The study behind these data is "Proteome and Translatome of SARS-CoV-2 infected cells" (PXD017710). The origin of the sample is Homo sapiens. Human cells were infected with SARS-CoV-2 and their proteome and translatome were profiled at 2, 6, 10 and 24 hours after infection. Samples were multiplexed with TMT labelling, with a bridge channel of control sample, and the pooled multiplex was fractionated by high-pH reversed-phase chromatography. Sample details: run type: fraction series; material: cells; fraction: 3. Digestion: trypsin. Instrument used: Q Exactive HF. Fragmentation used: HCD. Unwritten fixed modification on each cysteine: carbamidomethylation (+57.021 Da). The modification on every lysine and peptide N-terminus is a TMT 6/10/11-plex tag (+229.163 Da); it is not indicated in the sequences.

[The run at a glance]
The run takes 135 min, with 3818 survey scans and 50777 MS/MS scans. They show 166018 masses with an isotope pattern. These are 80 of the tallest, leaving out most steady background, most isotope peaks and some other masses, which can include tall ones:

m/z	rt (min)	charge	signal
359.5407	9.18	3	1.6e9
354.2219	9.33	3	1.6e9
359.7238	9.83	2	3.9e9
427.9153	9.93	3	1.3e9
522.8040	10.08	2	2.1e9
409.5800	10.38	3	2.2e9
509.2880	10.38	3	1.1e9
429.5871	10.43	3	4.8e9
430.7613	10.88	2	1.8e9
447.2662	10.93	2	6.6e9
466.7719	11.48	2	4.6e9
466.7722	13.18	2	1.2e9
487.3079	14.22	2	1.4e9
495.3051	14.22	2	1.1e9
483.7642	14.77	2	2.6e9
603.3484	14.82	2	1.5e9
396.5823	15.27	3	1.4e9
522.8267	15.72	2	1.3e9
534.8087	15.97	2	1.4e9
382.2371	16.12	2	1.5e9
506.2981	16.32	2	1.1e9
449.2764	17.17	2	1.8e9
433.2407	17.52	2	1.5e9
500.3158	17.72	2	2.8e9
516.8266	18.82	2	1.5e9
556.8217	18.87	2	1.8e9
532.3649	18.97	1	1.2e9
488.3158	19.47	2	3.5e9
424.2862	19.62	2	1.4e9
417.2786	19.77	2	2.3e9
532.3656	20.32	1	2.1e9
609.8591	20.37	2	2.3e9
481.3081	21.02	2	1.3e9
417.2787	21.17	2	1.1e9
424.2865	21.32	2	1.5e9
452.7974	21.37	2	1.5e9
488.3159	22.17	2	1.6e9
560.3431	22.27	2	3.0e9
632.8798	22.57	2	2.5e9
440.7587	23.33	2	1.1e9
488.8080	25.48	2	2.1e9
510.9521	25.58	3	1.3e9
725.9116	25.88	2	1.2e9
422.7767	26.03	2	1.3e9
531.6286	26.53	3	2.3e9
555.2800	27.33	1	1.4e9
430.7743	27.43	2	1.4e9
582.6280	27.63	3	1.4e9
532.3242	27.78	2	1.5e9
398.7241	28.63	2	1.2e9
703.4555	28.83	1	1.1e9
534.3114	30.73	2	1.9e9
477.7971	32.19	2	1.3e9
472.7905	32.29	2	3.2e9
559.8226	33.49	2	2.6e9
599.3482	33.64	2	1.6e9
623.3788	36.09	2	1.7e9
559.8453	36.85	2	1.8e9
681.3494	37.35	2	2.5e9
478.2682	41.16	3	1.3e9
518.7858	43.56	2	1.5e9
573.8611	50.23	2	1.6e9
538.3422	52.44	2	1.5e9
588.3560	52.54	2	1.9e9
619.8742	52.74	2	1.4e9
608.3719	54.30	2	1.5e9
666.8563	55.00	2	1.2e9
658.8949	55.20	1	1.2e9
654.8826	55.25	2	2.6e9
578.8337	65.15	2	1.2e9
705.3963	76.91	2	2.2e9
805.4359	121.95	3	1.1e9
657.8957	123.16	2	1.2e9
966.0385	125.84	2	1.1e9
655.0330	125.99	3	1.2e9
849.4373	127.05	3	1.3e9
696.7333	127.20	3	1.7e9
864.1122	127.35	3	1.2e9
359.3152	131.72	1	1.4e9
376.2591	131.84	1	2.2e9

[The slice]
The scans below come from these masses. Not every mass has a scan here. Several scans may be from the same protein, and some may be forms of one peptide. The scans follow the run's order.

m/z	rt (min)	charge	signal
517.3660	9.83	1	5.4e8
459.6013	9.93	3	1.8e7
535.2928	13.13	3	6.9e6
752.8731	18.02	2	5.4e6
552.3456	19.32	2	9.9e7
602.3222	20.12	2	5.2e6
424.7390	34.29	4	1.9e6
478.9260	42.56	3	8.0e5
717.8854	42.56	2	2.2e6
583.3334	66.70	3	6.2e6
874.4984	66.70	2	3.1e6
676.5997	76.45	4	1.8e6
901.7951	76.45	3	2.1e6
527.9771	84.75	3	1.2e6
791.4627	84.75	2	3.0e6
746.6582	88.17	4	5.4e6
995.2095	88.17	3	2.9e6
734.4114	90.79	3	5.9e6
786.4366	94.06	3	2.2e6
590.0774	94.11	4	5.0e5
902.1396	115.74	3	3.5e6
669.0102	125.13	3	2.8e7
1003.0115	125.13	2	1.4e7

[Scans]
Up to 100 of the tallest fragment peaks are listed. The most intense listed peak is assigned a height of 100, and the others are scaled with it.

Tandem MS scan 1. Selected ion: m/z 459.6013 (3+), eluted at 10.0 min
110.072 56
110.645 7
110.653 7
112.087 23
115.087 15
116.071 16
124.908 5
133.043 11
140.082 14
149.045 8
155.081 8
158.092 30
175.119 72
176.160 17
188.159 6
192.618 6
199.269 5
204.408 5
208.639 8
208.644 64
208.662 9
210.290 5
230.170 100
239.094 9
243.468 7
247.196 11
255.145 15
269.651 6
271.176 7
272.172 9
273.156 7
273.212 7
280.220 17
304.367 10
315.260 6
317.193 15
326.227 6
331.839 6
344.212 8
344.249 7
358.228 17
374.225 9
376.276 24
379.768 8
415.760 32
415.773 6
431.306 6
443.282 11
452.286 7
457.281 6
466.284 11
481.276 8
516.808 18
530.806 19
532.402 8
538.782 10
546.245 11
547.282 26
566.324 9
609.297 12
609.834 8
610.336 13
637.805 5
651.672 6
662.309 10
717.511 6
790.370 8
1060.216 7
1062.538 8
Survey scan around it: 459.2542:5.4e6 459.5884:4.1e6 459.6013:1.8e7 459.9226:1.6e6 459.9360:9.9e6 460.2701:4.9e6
Possible peptides:
1. KQDTEAAR (near certain)
Marked peaks: y1 (175.119), y3 (317.193), y5 (547.282), y6 (662.309), y7 (790.370), b3^2 (415.760), b4^2 (466.284), b5^2 (530.806), b6^2 (566.324), y1-NH3 (158.092), b4-H2O^2 (457.281), imm. R-NH3 (112.087), tag ion (230.170)

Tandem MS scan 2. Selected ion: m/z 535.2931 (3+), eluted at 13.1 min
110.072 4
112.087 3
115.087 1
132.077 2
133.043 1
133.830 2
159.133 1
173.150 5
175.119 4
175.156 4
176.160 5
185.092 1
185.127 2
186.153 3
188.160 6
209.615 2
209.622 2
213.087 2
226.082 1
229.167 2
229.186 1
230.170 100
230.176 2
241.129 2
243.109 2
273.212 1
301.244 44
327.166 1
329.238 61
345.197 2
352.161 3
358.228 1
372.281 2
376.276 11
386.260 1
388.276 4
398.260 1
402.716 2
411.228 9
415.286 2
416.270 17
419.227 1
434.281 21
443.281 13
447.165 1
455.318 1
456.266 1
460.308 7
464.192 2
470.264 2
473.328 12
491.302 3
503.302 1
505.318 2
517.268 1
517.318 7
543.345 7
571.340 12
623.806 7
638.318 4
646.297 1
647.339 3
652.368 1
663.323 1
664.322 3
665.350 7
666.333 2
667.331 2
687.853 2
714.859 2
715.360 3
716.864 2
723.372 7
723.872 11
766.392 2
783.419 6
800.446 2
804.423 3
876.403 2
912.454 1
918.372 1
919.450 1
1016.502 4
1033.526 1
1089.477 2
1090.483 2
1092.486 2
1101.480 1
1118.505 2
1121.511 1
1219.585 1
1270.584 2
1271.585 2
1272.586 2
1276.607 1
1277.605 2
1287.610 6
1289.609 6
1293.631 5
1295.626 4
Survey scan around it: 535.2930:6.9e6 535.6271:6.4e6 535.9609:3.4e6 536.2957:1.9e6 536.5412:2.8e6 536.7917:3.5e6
Possible peptides:
1. VNQPDRECK (near certain)
Marked peaks: y1 (376.276), y3 (665.350), y4^2 (411.228), y6 (1033.526), y6^2 (517.268), y8^2 (638.318), b1 (329.238), b2 (443.281), b3 (571.340), b5 (783.419), b6^2 (470.264), y3-H2O (647.339), y4-NH3 (804.423), y4-NH3^2 (402.716), y5-NH3 (919.450), y6-NH3 (1016.502), b5-NH3 (766.392), a1 (301.244), a2 (415.286), a3 (543.345), imm. R-NH3 (112.087), imm. C(cam) (133.043), tag ion (230.170)

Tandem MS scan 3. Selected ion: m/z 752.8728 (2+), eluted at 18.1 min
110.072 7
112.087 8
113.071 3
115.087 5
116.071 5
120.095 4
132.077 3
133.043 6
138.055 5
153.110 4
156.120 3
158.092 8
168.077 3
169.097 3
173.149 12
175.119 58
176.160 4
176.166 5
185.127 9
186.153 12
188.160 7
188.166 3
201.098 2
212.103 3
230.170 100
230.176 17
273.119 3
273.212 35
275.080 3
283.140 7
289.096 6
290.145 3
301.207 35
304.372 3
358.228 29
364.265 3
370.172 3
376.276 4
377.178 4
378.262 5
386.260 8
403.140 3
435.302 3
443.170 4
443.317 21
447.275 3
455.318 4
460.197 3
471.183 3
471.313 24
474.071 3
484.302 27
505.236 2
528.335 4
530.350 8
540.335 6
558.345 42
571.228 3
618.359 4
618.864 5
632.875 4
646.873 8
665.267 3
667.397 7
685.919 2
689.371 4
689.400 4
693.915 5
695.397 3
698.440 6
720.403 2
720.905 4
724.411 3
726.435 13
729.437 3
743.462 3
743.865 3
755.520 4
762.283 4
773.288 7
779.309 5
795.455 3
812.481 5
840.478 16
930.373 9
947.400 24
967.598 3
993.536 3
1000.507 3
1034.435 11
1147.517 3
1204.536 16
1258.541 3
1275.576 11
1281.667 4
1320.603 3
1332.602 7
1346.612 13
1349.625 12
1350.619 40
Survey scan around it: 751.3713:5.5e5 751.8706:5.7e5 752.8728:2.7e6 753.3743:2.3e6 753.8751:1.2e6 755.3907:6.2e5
Possible peptides:
1. AGLSPANCQSDR (near certain)
Marked peaks: y1 (175.119), y2 (290.145), y3 (377.178), y4 (505.236), y5 (665.267), y6 (779.309), y8 (947.400), y9 (1034.435), y10 (1147.517), y11 (1204.536), b1 (301.207), b2 (358.228), b3 (471.313), b4 (558.345), b6 (726.435), b7 (840.478), b8 (1000.507), y1-NH3 (158.092), y2-NH3 (273.119), y6-NH3 (762.283), y8-NH3 (930.373), b4-H2O (540.335), a1 (273.212), a3 (443.317), a4 (530.350), a6 (698.440), a7 (812.481), prec-H2O^2 (743.865), internal-PA (169.097), internal-NC (275.080), internal-PAN (283.140), internal-CQ (289.096), internal-SPAN (370.172), internal-NCQ (403.140), internal-PANC (443.170), internal-PANCQ (571.228), imm. R-NH3 (112.087), imm. C(cam) (133.043), tag ion (230.170)

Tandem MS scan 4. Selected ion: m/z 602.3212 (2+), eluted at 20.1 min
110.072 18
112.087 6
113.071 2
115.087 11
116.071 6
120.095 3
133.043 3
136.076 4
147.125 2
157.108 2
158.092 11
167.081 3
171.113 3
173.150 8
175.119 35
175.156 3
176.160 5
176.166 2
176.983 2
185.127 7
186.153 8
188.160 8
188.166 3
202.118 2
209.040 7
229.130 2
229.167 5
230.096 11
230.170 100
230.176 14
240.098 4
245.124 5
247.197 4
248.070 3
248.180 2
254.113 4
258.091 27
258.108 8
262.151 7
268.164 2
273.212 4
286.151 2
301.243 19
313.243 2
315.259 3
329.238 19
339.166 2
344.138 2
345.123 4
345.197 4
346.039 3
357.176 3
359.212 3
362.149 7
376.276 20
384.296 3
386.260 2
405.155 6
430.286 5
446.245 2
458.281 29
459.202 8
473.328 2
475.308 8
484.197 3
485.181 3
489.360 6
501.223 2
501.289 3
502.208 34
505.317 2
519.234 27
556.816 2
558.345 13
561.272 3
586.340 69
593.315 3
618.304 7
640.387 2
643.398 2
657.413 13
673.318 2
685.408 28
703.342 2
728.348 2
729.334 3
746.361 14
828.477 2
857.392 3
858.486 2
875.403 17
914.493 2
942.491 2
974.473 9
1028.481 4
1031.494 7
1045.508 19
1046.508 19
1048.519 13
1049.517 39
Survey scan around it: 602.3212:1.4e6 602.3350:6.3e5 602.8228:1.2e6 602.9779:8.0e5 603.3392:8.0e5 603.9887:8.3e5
Possible peptides:
1. VEQVPCSR (near certain)
Marked peaks: y1 (175.119), y2 (262.151), y4 (519.234), y5 (618.304), y6 (746.361), y7 (875.403), b1 (329.238), b2 (458.281), b3 (586.340), b4 (685.408), b6 (942.491), y1-H2O (157.108), y1-NH3 (158.092), y2-NH3 (245.124), y3-NH3 (405.155), y4-H2O (501.223), y4-NH3 (502.208), y6-H2O (728.348), y6-NH3 (729.334), y7-H2O (857.392), a1 (301.243), a2 (430.286), a3 (558.345), a4 (657.413), a6 (914.493), prec-H2O^2 (593.315), internal-EQV-H2O (339.166), internal-PCS (345.123), internal-EQV (357.176), imm. R-NH3 (112.087), imm. C(cam) (133.043), tag ion (230.170)

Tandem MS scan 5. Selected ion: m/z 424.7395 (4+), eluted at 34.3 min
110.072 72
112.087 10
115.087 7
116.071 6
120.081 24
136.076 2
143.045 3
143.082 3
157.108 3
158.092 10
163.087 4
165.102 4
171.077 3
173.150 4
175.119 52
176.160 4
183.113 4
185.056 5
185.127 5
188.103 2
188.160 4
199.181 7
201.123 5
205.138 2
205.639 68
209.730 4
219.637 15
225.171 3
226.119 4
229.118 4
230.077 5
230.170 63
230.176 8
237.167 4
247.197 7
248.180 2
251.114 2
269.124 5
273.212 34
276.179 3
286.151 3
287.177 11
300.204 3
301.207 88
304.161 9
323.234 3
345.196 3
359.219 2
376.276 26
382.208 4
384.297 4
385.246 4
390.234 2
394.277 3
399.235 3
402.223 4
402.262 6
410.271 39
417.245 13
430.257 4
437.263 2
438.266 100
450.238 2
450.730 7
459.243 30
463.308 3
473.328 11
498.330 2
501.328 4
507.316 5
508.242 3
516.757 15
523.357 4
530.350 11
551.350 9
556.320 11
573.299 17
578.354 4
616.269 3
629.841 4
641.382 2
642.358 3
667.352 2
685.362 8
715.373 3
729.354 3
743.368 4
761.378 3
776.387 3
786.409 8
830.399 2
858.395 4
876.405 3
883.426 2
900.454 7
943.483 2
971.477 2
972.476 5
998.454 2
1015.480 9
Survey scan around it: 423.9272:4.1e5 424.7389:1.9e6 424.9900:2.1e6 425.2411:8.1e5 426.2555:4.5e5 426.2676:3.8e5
Possible peptides:
1. AHLLDNTERLER (near certain)
Marked peaks: y1 (175.119), y2 (304.161), y3 (417.245), y4^2 (287.177), y6^2 (402.223), y7^2 (459.243), y8^2 (516.757), y9^2 (573.299), y10^2 (629.841), b1 (301.207), b2 (438.266), b2^2 (219.637), b3 (551.350), b3^2 (276.179), b5^2 (390.234), y1-H2O (157.108), y1-NH3 (158.092), y2-H2O (286.151), y3-H2O (399.235), y4-NH3 (556.320), y5-NH3 (685.362), y6-NH3 (786.409), y7-NH3 (900.454), y7-H2O^2 (450.238), y7-NH3^2 (450.730), y8-NH3 (1015.480), y8-NH3^2 (508.242), a1 (273.212), a2 (410.271), a3 (523.357), internal-LD-CO (201.123), internal-LD (229.118), internal-DN (230.077), imm. H (110.072), imm. R-NH3 (112.087), tag ion (230.170)

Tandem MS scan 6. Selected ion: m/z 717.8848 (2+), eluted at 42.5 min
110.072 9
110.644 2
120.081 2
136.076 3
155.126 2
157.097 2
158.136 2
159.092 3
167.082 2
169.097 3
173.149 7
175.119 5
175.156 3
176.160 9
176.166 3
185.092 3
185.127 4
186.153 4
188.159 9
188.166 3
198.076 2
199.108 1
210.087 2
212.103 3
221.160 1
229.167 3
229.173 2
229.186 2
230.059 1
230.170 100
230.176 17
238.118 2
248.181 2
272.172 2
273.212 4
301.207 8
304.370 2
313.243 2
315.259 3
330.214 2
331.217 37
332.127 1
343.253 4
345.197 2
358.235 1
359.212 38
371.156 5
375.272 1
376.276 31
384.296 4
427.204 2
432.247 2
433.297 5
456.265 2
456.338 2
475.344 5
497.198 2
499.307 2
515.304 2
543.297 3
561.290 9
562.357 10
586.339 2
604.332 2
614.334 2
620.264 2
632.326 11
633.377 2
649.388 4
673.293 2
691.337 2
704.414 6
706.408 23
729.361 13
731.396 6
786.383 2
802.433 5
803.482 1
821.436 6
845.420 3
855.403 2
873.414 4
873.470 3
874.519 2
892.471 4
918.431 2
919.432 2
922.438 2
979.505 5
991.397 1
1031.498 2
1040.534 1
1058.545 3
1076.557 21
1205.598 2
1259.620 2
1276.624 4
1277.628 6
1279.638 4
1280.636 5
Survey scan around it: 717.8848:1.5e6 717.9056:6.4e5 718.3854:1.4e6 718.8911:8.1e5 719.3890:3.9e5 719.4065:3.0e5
Possible peptides:
1. EPSADGSWK (near certain)
Marked peaks: y1 (376.276), y2 (562.357), y3 (649.388), y4 (706.408), y5 (821.436), y6 (892.471), y7 (979.505), y8 (1076.557), b1 (359.212), b2 (456.265), b3 (543.297), b4 (614.334), b5 (729.361), b6 (786.383), b7 (873.414), y4-NH3^2 (345.197), y8-H2O (1058.545), b7-H2O (855.403), a1 (331.217), a3 (515.304), a4 (586.339), a7 (845.420), internal-PSAD (371.156), imm. W (159.092), tag ion (230.170)

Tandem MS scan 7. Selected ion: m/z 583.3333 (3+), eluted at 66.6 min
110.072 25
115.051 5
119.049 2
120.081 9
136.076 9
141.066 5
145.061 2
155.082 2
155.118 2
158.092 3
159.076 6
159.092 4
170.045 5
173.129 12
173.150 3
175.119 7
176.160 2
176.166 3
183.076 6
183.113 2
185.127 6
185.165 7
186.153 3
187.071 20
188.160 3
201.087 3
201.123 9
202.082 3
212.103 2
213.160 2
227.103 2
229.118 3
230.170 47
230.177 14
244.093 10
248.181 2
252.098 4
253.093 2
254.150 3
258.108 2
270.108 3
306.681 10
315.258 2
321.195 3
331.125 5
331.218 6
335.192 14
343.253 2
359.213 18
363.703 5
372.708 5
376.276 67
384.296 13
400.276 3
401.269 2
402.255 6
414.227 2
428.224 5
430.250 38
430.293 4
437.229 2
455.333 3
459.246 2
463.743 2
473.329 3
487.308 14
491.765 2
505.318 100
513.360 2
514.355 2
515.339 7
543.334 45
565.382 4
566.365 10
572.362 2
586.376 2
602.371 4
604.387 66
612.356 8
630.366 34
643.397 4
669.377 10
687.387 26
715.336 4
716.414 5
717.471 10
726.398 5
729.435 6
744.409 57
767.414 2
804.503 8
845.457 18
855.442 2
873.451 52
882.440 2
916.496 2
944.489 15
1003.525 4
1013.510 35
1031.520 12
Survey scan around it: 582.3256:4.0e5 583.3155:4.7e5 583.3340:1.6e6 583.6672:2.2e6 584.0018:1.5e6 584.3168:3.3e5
Possible peptides:
1. EALSGGEASLVEK (near certain)
Marked peaks: y1 (376.276), y2 (505.318), y3 (604.387), y4 (717.471), y5 (804.503), b1 (359.213), b2 (430.250), b3 (543.334), b4 (630.366), b5 (687.387), b6 (744.409), b7 (873.451), b8 (944.489), b9 (1031.520), y2-H2O (487.308), y3-H2O (586.376), b4-H2O (612.356), b5-H2O (669.377), b6-H2O (726.398), b7-H2O (855.442), b9-H2O (1013.510), a1 (331.218), a2 (402.255), a3 (515.339), a4 (602.371), a6 (716.414), a7 (845.457), a8 (916.496), a9 (1003.525), internal-GG (115.051), internal-AS-H2O (141.066), internal-SG (145.061), internal-AS (159.076), internal-LS-CO (173.129), internal-EA-H2O (183.076), internal-LS-H2O (183.113), internal-AL (185.127), internal-LV-CO (185.165), internal-GE (187.071), internal-EA (201.087), internal-LS (201.123), internal-SGG (202.082), internal-LV (213.160), internal-VE (229.118), internal-GGE (244.093), internal-GEA (258.108), internal-SGGE (331.125), tag ion (230.170)

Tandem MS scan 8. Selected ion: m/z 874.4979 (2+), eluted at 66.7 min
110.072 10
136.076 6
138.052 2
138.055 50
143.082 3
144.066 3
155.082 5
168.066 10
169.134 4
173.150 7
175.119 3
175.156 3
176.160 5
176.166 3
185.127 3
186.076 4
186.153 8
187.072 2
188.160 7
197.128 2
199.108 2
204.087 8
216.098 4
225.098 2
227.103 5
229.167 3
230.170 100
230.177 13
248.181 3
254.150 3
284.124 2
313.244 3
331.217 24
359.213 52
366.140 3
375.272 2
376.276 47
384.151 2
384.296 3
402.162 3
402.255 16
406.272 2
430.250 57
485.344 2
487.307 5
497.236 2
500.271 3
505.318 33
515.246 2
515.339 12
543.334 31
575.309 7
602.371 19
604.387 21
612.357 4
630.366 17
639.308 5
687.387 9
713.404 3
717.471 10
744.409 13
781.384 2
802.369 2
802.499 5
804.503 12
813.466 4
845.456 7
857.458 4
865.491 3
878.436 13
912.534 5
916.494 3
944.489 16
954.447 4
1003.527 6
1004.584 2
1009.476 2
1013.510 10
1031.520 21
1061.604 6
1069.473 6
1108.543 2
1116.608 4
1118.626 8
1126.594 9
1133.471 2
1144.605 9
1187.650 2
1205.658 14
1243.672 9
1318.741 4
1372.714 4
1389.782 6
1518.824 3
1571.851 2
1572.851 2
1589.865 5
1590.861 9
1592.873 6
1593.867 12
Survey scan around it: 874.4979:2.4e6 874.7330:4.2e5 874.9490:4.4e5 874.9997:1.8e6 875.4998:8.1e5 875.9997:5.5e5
The same neutral mass as scan 7, in a different charge state and at about the same time. The peaks in common include scan 7's b6, b8, b9, y1, y2, y3, y4 and y5.
Possible peptides:
1. EALSGGEASLVEK (near certain)
Marked peaks: y1 (376.276), y2 (505.318), y3 (604.387), y4 (717.471), y5 (804.503), y7 (1004.584), y8 (1061.604), y9 (1118.626), y10 (1205.658), y11 (1318.741), y12 (1389.782), b1 (359.213), b2 (430.250), b3 (543.334), b4 (630.366), b5 (687.387), b6 (744.409), b8 (944.489), b9 (1031.520), b10 (1144.605), b11 (1243.672), b12 (1372.714), y2-H2O (487.307), y10-H2O (1187.650), b4-H2O (612.357), b9-H2O (1013.510), b10-H2O (1126.594), a1 (331.217), a2 (402.255), a3 (515.339), a4 (602.371), a8 (916.494), a9 (1003.527), a10 (1116.608), prec-H2O^2 (865.491), internal-AL (185.127), internal-GE (187.072), tag ion (230.170)

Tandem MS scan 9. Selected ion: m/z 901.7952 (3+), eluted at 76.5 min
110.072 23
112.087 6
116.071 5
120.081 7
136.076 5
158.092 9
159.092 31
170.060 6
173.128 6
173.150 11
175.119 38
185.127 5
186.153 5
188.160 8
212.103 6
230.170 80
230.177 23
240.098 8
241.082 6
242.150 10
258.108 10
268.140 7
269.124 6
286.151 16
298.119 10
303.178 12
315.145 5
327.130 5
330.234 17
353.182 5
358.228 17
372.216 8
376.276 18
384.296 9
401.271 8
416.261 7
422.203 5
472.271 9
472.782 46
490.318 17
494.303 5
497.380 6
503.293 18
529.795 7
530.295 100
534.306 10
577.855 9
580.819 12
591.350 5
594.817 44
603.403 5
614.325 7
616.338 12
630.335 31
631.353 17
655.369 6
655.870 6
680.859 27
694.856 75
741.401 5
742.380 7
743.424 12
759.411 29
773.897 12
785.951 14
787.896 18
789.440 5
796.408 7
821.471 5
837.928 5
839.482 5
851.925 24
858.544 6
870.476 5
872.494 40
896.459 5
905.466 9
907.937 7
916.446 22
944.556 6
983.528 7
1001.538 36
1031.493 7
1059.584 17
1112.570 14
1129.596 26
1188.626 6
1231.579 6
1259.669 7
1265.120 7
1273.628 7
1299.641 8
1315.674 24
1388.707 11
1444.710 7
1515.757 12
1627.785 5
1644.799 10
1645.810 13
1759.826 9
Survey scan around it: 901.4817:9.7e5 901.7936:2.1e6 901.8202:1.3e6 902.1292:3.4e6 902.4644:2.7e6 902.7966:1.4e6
Possible peptides:
1. QNKDDEAEWQELQQSIQR (near certain)
Marked peaks: y1 (175.119), y2 (303.178), y3 (416.261), y4 (503.293), y5 (631.353), y6 (759.411), y7 (872.494), y8 (1001.538), y9 (1129.596), y10 (1315.674), y11 (1444.710), y12 (1515.757), y13 (1644.799), y14 (1759.826), b1 (358.228), b2 (472.271), b4 (944.556), b4^2 (472.782), b5 (1059.584), b5^2 (530.295), b6 (1188.626), b6^2 (594.817), b7 (1259.669), b7^2 (630.335), b8 (1388.707), b8^2 (694.856), b9^2 (787.896), b10^2 (851.925), b11^2 (916.446), y1-NH3 (158.092), y2-NH3 (286.151), y5-NH3 (614.325), y6-H2O (741.401), y6-NH3 (742.380), y8-H2O (983.528), y9-NH3 (1112.570), y13-NH3 (1627.785), b11-NH3^2 (907.937), a1 (330.234), internal-QE-H2O (240.098), internal-LQ (242.150), internal-QE (258.108), internal-WQ (315.145), imm. R-NH3 (112.087), imm. W (159.092), tag ion (230.170), y13+i (1645.810)

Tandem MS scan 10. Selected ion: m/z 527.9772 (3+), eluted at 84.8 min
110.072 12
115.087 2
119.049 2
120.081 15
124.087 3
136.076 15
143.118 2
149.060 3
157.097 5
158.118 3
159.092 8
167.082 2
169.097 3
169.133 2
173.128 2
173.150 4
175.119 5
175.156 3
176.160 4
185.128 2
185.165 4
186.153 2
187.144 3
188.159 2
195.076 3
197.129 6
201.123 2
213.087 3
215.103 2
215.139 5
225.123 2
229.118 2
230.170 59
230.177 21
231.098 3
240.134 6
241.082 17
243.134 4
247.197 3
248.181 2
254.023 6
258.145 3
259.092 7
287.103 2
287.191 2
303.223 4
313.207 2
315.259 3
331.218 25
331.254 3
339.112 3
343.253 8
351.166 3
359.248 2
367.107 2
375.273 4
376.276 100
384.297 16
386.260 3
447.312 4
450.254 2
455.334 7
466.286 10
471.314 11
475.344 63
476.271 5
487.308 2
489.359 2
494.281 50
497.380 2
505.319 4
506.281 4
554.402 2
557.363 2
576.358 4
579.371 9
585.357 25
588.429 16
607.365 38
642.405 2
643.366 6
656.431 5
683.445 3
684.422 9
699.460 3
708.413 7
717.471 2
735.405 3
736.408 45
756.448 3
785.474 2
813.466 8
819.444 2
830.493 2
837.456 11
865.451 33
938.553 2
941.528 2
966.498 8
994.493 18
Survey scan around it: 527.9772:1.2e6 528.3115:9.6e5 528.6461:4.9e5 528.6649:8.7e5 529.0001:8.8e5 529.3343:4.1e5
Possible peptides:
1. TYLEEELVK (near certain)
Marked peaks: y1 (376.276), y2 (475.344), y3 (588.429), y4 (717.471), b1 (331.218), b2 (494.281), b3 (607.365), b4 (736.408), b5 (865.451), b6 (994.493), y1-NH3 (359.248), y4-H2O (699.460), b2-H2O (476.271), a1 (303.223), a2 (466.286), a3 (579.371), a4 (708.413), a5 (837.456), a6 (966.498), internal-LE-CO (215.139), internal-LE-H2O (225.123), internal-EE-CO (231.098), internal-EE-H2O (241.082), internal-LE (243.134), internal-EE (259.092), imm. Y (136.076), tag ion (230.170)

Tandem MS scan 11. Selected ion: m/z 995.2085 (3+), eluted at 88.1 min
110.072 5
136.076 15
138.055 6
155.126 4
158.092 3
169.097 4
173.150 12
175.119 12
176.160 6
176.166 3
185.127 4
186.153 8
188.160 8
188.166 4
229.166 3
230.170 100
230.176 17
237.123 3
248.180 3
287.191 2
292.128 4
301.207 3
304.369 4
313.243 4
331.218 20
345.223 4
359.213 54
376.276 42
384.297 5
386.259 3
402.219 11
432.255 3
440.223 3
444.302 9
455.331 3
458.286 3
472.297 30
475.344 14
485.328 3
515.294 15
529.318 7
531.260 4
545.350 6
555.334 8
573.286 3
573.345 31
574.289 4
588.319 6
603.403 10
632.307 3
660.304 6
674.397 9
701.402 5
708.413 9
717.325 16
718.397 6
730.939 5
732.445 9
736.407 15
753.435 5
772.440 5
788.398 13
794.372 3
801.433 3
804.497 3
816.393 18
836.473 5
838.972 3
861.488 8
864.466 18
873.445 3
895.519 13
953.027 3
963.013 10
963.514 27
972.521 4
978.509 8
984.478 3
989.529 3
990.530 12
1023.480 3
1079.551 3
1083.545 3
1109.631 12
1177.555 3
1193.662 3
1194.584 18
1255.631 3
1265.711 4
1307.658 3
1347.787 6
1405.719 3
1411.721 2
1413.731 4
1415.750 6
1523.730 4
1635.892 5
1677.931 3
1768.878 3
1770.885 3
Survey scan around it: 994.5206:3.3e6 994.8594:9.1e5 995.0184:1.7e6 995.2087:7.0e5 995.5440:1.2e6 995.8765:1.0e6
Possible peptides:
1. ELTYQNTDLSEIKEEEQVK (near certain)
Marked peaks: y1 (376.276), y2 (475.344), y3 (603.403), y4 (732.445), y5 (861.488), y6 (990.530), y7 (1347.787), y7^2 (674.397), y8^2 (730.939), y10^2 (838.972), y11^2 (895.519), y12^2 (953.027), b1 (359.213), b2 (472.297), b3 (573.345), b4 (736.407), b5 (864.466), b6 (978.509), b7 (1079.551), b8 (1194.584), b9 (1307.658), b11 (1523.730), y6-H2O (972.521), b3-H2O (555.334), b4-H2O (718.397), b8-NH3 (1177.555), a1 (331.218), a2 (444.302), a3 (545.350), a4 (708.413), a5 (836.473), prec-NH3^3 (989.529), internal-YQ (292.128), imm. Y (136.076), tag ion (230.170)

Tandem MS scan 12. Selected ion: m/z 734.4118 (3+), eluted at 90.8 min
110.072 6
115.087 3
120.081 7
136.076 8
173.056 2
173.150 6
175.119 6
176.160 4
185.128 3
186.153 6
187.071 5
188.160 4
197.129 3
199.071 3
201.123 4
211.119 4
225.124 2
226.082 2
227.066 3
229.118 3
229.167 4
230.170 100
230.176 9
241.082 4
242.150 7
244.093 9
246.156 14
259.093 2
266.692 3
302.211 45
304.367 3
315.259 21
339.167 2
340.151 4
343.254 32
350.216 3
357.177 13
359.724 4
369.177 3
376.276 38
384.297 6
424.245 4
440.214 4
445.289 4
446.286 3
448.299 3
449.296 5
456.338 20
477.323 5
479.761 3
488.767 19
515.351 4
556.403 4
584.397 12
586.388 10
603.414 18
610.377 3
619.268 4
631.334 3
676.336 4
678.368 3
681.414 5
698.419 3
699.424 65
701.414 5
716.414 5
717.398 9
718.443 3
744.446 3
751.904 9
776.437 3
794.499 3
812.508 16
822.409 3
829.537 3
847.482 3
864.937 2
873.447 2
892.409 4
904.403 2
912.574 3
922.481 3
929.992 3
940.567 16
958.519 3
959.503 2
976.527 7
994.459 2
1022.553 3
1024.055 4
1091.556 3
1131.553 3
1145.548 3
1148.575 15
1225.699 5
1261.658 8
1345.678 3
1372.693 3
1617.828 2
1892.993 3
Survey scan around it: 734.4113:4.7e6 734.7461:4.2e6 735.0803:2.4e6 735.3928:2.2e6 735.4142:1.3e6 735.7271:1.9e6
Possible peptides:
1. LLQDLQLGDEEDARK (near certain)
Marked peaks: y1 (376.276), y2^2 (266.692), y3 (603.414), y3^2 (302.211), y4 (718.443), y4^2 (359.724), y5 (847.482), y5^2 (424.245), y6 (976.527), y6^2 (488.767), y7 (1091.556), y8 (1148.575), y9 (1261.658), y9^2 (631.334), y11^2 (751.904), y12 (1617.828), y13^2 (873.447), y14^2 (929.992), b1 (343.254), b2 (456.338), b3 (584.397), b4 (699.424), b5 (812.508), b6 (940.567), b9 (1225.699), y2-NH3 (515.351), y3-NH3 (586.388), y4-NH3 (701.414), y6-H2O (958.519), y6-NH3 (959.503), y6-H2O^2 (479.761), y8-NH3 (1131.553), y10-NH3 (1372.693), y13-NH3^2 (864.937), b4-H2O (681.414), b5-H2O (794.499), a1 (315.259), a3 (556.403), a6 (912.574), internal-GD (173.056), internal-DA (187.071), internal-DL-CO (201.123), internal-DL (229.118), internal-EE-H2O (241.082), internal-LQ (242.150), internal-QD (244.093), internal-EE (259.093), internal-LQD (357.177), tag ion (230.170)

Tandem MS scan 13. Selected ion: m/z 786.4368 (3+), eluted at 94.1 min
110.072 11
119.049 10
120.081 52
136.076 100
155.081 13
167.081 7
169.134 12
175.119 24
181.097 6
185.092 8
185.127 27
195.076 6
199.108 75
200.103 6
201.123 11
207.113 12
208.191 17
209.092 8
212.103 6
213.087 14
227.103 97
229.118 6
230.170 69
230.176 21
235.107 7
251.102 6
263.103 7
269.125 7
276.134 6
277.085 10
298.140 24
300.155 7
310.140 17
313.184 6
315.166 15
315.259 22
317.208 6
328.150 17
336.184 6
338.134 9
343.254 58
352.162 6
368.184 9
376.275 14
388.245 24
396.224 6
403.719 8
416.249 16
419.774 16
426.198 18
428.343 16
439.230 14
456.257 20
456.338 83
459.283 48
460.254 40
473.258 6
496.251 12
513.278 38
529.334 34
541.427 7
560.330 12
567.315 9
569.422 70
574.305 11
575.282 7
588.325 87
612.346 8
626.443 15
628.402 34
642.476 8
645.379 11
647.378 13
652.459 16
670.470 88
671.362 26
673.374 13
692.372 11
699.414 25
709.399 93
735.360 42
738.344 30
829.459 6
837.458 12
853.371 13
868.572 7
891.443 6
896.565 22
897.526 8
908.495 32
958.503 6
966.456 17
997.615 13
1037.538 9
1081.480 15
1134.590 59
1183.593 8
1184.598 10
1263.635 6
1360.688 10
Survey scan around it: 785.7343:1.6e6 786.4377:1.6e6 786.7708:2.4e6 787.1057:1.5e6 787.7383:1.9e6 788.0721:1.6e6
Possible peptides:
1. LIITPETPEPEAQPVGPPSR (near certain)
Marked peaks: y1 (175.119), y4 (456.257), y5 (513.278), y6 (612.346), y7 (709.399), y8 (837.458), y9 (908.495), y10 (1037.538), y11 (1134.590), y12 (1263.635), y13 (1360.688), b1 (343.254), b2 (456.338), b3 (569.422), b4 (670.470), b6 (896.565), b7 (997.615), y4-NH3 (439.230), y5-NH3 (496.251), y7-NH3 (692.372), b4-H2O (652.459), a1 (315.259), a2 (428.343), a3 (541.427), a4 (642.476), a6 (868.572), internal-PEA (298.140), internal-TPE-H2O (310.140), internal-TPE (328.150), internal-AQPV (396.224), internal-PEAQ (426.198), tag ion (230.170)

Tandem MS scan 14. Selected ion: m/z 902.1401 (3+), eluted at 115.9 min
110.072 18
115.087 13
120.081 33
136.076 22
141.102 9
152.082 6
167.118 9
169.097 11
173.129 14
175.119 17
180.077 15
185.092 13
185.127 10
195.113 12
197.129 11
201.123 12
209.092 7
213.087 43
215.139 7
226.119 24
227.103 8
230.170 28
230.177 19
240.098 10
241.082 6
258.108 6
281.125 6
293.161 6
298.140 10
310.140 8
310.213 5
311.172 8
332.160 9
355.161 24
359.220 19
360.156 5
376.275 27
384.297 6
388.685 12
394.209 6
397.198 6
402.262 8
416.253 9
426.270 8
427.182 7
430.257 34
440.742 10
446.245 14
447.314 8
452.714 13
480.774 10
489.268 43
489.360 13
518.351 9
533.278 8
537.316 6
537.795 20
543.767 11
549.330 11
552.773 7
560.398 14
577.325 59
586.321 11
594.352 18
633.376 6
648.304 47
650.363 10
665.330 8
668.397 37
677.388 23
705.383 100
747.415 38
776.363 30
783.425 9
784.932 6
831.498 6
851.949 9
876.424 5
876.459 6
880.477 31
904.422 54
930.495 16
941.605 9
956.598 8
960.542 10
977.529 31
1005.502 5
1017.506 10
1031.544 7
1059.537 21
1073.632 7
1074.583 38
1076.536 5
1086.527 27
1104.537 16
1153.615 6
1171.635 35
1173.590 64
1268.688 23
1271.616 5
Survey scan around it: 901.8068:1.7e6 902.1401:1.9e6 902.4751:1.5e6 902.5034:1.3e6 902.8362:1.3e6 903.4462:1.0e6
Possible peptides:
1. TDSDQQISILTVPAEEPGTFAVR isolated at M+1 (near certain)
Marked peaks: y1 (175.119), y6 (650.363), y7 (747.415), y8 (876.459), y9 (1005.502), y10 (1076.536), y11 (1173.590), b2 (446.245), b3 (533.278), b4 (648.304), b5 (776.363), b6 (904.422), b7 (1017.506), b8 (1104.537), b8-H2O (1086.527), a6 (876.424), internal-PAE (298.140), internal-PAEE (427.182), imm. F (120.081), tag ion (230.170)

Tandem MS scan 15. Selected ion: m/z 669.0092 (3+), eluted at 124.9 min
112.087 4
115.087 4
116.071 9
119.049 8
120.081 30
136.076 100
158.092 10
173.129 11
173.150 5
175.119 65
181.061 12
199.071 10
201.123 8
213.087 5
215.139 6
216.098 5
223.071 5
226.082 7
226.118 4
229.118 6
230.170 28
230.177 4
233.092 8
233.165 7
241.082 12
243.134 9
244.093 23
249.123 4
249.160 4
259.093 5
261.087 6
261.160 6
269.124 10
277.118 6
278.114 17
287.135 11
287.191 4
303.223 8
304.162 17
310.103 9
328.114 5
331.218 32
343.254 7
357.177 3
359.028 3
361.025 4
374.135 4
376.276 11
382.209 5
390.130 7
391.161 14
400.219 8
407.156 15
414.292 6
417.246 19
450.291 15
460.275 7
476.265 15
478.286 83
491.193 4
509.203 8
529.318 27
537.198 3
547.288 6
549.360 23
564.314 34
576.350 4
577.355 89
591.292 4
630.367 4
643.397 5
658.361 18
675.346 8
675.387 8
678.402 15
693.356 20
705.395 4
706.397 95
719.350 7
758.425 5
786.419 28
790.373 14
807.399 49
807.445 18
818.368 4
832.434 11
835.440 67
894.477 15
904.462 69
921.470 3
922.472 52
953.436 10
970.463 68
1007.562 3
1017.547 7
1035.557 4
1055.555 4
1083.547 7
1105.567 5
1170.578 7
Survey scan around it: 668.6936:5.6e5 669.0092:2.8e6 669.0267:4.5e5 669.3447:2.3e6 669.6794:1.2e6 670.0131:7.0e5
Possible peptides:
1. TFVEESIYNEFLER (near certain)
Marked peaks: y1 (175.119), y2 (304.162), y3 (417.246), y4 (564.314), y5 (693.356), y6 (807.399), y7 (970.463), y8 (1083.547), y9 (1170.578), b1 (331.218), b2 (478.286), b3 (577.355), b4 (706.397), b5 (835.440), b6 (922.472), b7 (1035.557), y1-NH3 (158.092), y2-NH3 (287.135), y3-NH3 (400.219), y4-NH3 (547.288), y5-H2O (675.346), y6-NH3 (790.373), y7-NH3 (953.436), b2-H2O (460.275), b6-H2O (904.462), b7-H2O (1017.547), a1 (303.223), a2 (450.291), a3 (549.360), a4 (678.402), a5 (807.445), a6 (894.477), a7 (1007.562), internal-SI-CO (173.129), internal-SI (201.123), internal-LE-CO (215.139), internal-NE-CO (216.098), internal-NE-H2O (226.082), internal-VE (229.118), internal-FL-CO (233.165), internal-EE-H2O (241.082), internal-LE (243.134), internal-NE (244.093), internal-EF-CO (249.123), internal-EE (259.093), internal-FL (261.160), internal-EF (277.118), internal-YN (278.114), internal-NEF (391.161), internal-YNE (407.156), imm. R-NH3 (112.087), imm. F (120.081), imm. Y (136.076), tag ion (230.170)

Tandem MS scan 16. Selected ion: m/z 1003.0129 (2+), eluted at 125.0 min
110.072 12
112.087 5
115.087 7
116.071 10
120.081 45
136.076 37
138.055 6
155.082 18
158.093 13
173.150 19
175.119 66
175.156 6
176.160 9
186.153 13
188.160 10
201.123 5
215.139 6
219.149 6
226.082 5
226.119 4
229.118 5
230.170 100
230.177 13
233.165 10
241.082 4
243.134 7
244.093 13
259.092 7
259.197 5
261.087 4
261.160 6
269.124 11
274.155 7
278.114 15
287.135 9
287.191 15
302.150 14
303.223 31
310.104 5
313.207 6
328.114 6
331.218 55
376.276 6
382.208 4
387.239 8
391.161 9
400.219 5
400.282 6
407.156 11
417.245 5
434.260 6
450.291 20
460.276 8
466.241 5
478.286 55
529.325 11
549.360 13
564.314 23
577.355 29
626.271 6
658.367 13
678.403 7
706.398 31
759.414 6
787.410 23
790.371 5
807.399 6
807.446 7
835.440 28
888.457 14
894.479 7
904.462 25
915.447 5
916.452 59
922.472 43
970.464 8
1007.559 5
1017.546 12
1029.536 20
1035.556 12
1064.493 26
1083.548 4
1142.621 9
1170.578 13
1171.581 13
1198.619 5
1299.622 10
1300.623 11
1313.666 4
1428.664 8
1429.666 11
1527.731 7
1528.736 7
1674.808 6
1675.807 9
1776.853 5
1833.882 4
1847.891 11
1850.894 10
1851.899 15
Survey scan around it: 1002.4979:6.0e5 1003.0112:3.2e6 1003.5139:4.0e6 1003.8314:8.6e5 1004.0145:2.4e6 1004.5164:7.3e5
Same neutral mass as scan 15, at another charge and at about the same time. The peaks in common include scan 15's b7, y1, y3, y4, y6, y7, y8 and y9.
Possible peptides:
1. TFVEESIYNEFLER (near certain)
Marked peaks: y1 (175.119), y3 (417.245), y4 (564.314), y6 (807.399), y7 (970.464), y8 (1083.548), y9 (1170.578), y10 (1299.622), y11 (1428.664), y12 (1527.731), y13 (1674.808), b1 (331.218), b2 (478.286), b3 (577.355), b4 (706.398), b5 (835.440), b6 (922.472), b7 (1035.556), b8 (1198.619), y1-NH3 (158.093), y2-NH3 (287.135), y3-NH3 (400.219), y6-NH3 (790.371), b2-H2O (460.276), b6-H2O (904.462), b7-H2O (1017.546), a1 (303.223), a2 (450.291), a3 (549.360), a4 (678.403), a5 (807.446), a6 (894.479), a7 (1007.559), internal-SI (201.123), internal-LE-CO (215.139), internal-NE-H2O (226.082), internal-VE (229.118), internal-FL-CO (233.165), internal-EE-H2O (241.082), internal-LE (243.134), internal-NE (244.093), internal-EE (259.092), internal-FL (261.160), internal-YN (278.114), internal-NEF (391.161), internal-YNE (407.156), imm. R-NH3 (112.087), imm. F (120.081), imm. Y (136.076), tag ion (230.170), y9+i (1171.581), y10+i (1300.623), y11+i (1429.666), y12+i (1528.736), y13+i (1675.807)

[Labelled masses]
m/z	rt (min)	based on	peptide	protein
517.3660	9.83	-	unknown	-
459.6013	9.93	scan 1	KQDTEAAR	ITPKC
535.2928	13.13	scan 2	VNQPDRECK	BMS1
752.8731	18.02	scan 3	AGLSPANCQSDR	BMS1
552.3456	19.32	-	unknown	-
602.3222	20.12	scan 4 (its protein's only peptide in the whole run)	VEQVPCSR	CHM (or a close relative) (rests on one peptide)
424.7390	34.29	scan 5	AHLLDNTERLER	VTI1A
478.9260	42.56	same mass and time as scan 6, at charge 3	EPSADGSWK	ITPKC
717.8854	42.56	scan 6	EPSADGSWK	ITPKC
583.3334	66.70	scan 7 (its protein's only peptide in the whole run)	EALSGGEASLVEK	MAP7D2 (rests on one peptide)
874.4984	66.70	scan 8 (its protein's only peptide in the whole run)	EALSGGEASLVEK	MAP7D2 (rests on one peptide)
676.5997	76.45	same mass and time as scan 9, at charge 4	QNKDDEAEWQELQQSIQR	SEC63
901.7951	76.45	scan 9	QNKDDEAEWQELQQSIQR	SEC63
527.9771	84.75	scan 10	TYLEEELVK	ITPKC
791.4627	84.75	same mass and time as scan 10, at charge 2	TYLEEELVK	ITPKC
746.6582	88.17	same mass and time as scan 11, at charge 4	ELTYQNTDLSEIKEEEQVK	LRRFIP1
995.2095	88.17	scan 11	ELTYQNTDLSEIKEEEQVK	LRRFIP1
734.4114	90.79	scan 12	LLQDLQLGDEEDARK	BMS1
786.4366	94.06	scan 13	LIITPETPEPEAQPVGPPSR	ITPKC
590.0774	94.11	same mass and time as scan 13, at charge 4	LIITPETPEPEAQPVGPPSR	ITPKC
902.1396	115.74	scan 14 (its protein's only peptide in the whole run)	TDSDQQISILTVPAEEPGTFAVR isolated at M+1	CHM (rests on one peptide)
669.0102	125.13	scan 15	TFVEESIYNEFLER	ALDH1B1
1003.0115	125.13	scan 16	TFVEESIYNEFLER	ALDH1B1

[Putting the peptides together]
- Scans 1, 6, 10 and 13: 4 peptides of Inositol-trisphosphate 3-kinase C (ITPKC, Q96DU7). These scans cover residues 216-224, 252-259, 330-349 and 491-499 of its 683 residues.
- Scans 2, 3 and 12: 3 peptides of Ribosome biogenesis protein BMS1 homolog (BMS1, Q14692). These scans cover residues 25-39, 549-560 and 718-726 of its 1282 residues.
- Scans 4 and 14: 2 peptides of Rab proteins geranylgeranyltransferase component A 1 (CHM, P24386). These scans cover residues 271-278 and 466-488 of its 653 residues. 1 of the peptides could also come from a close relative.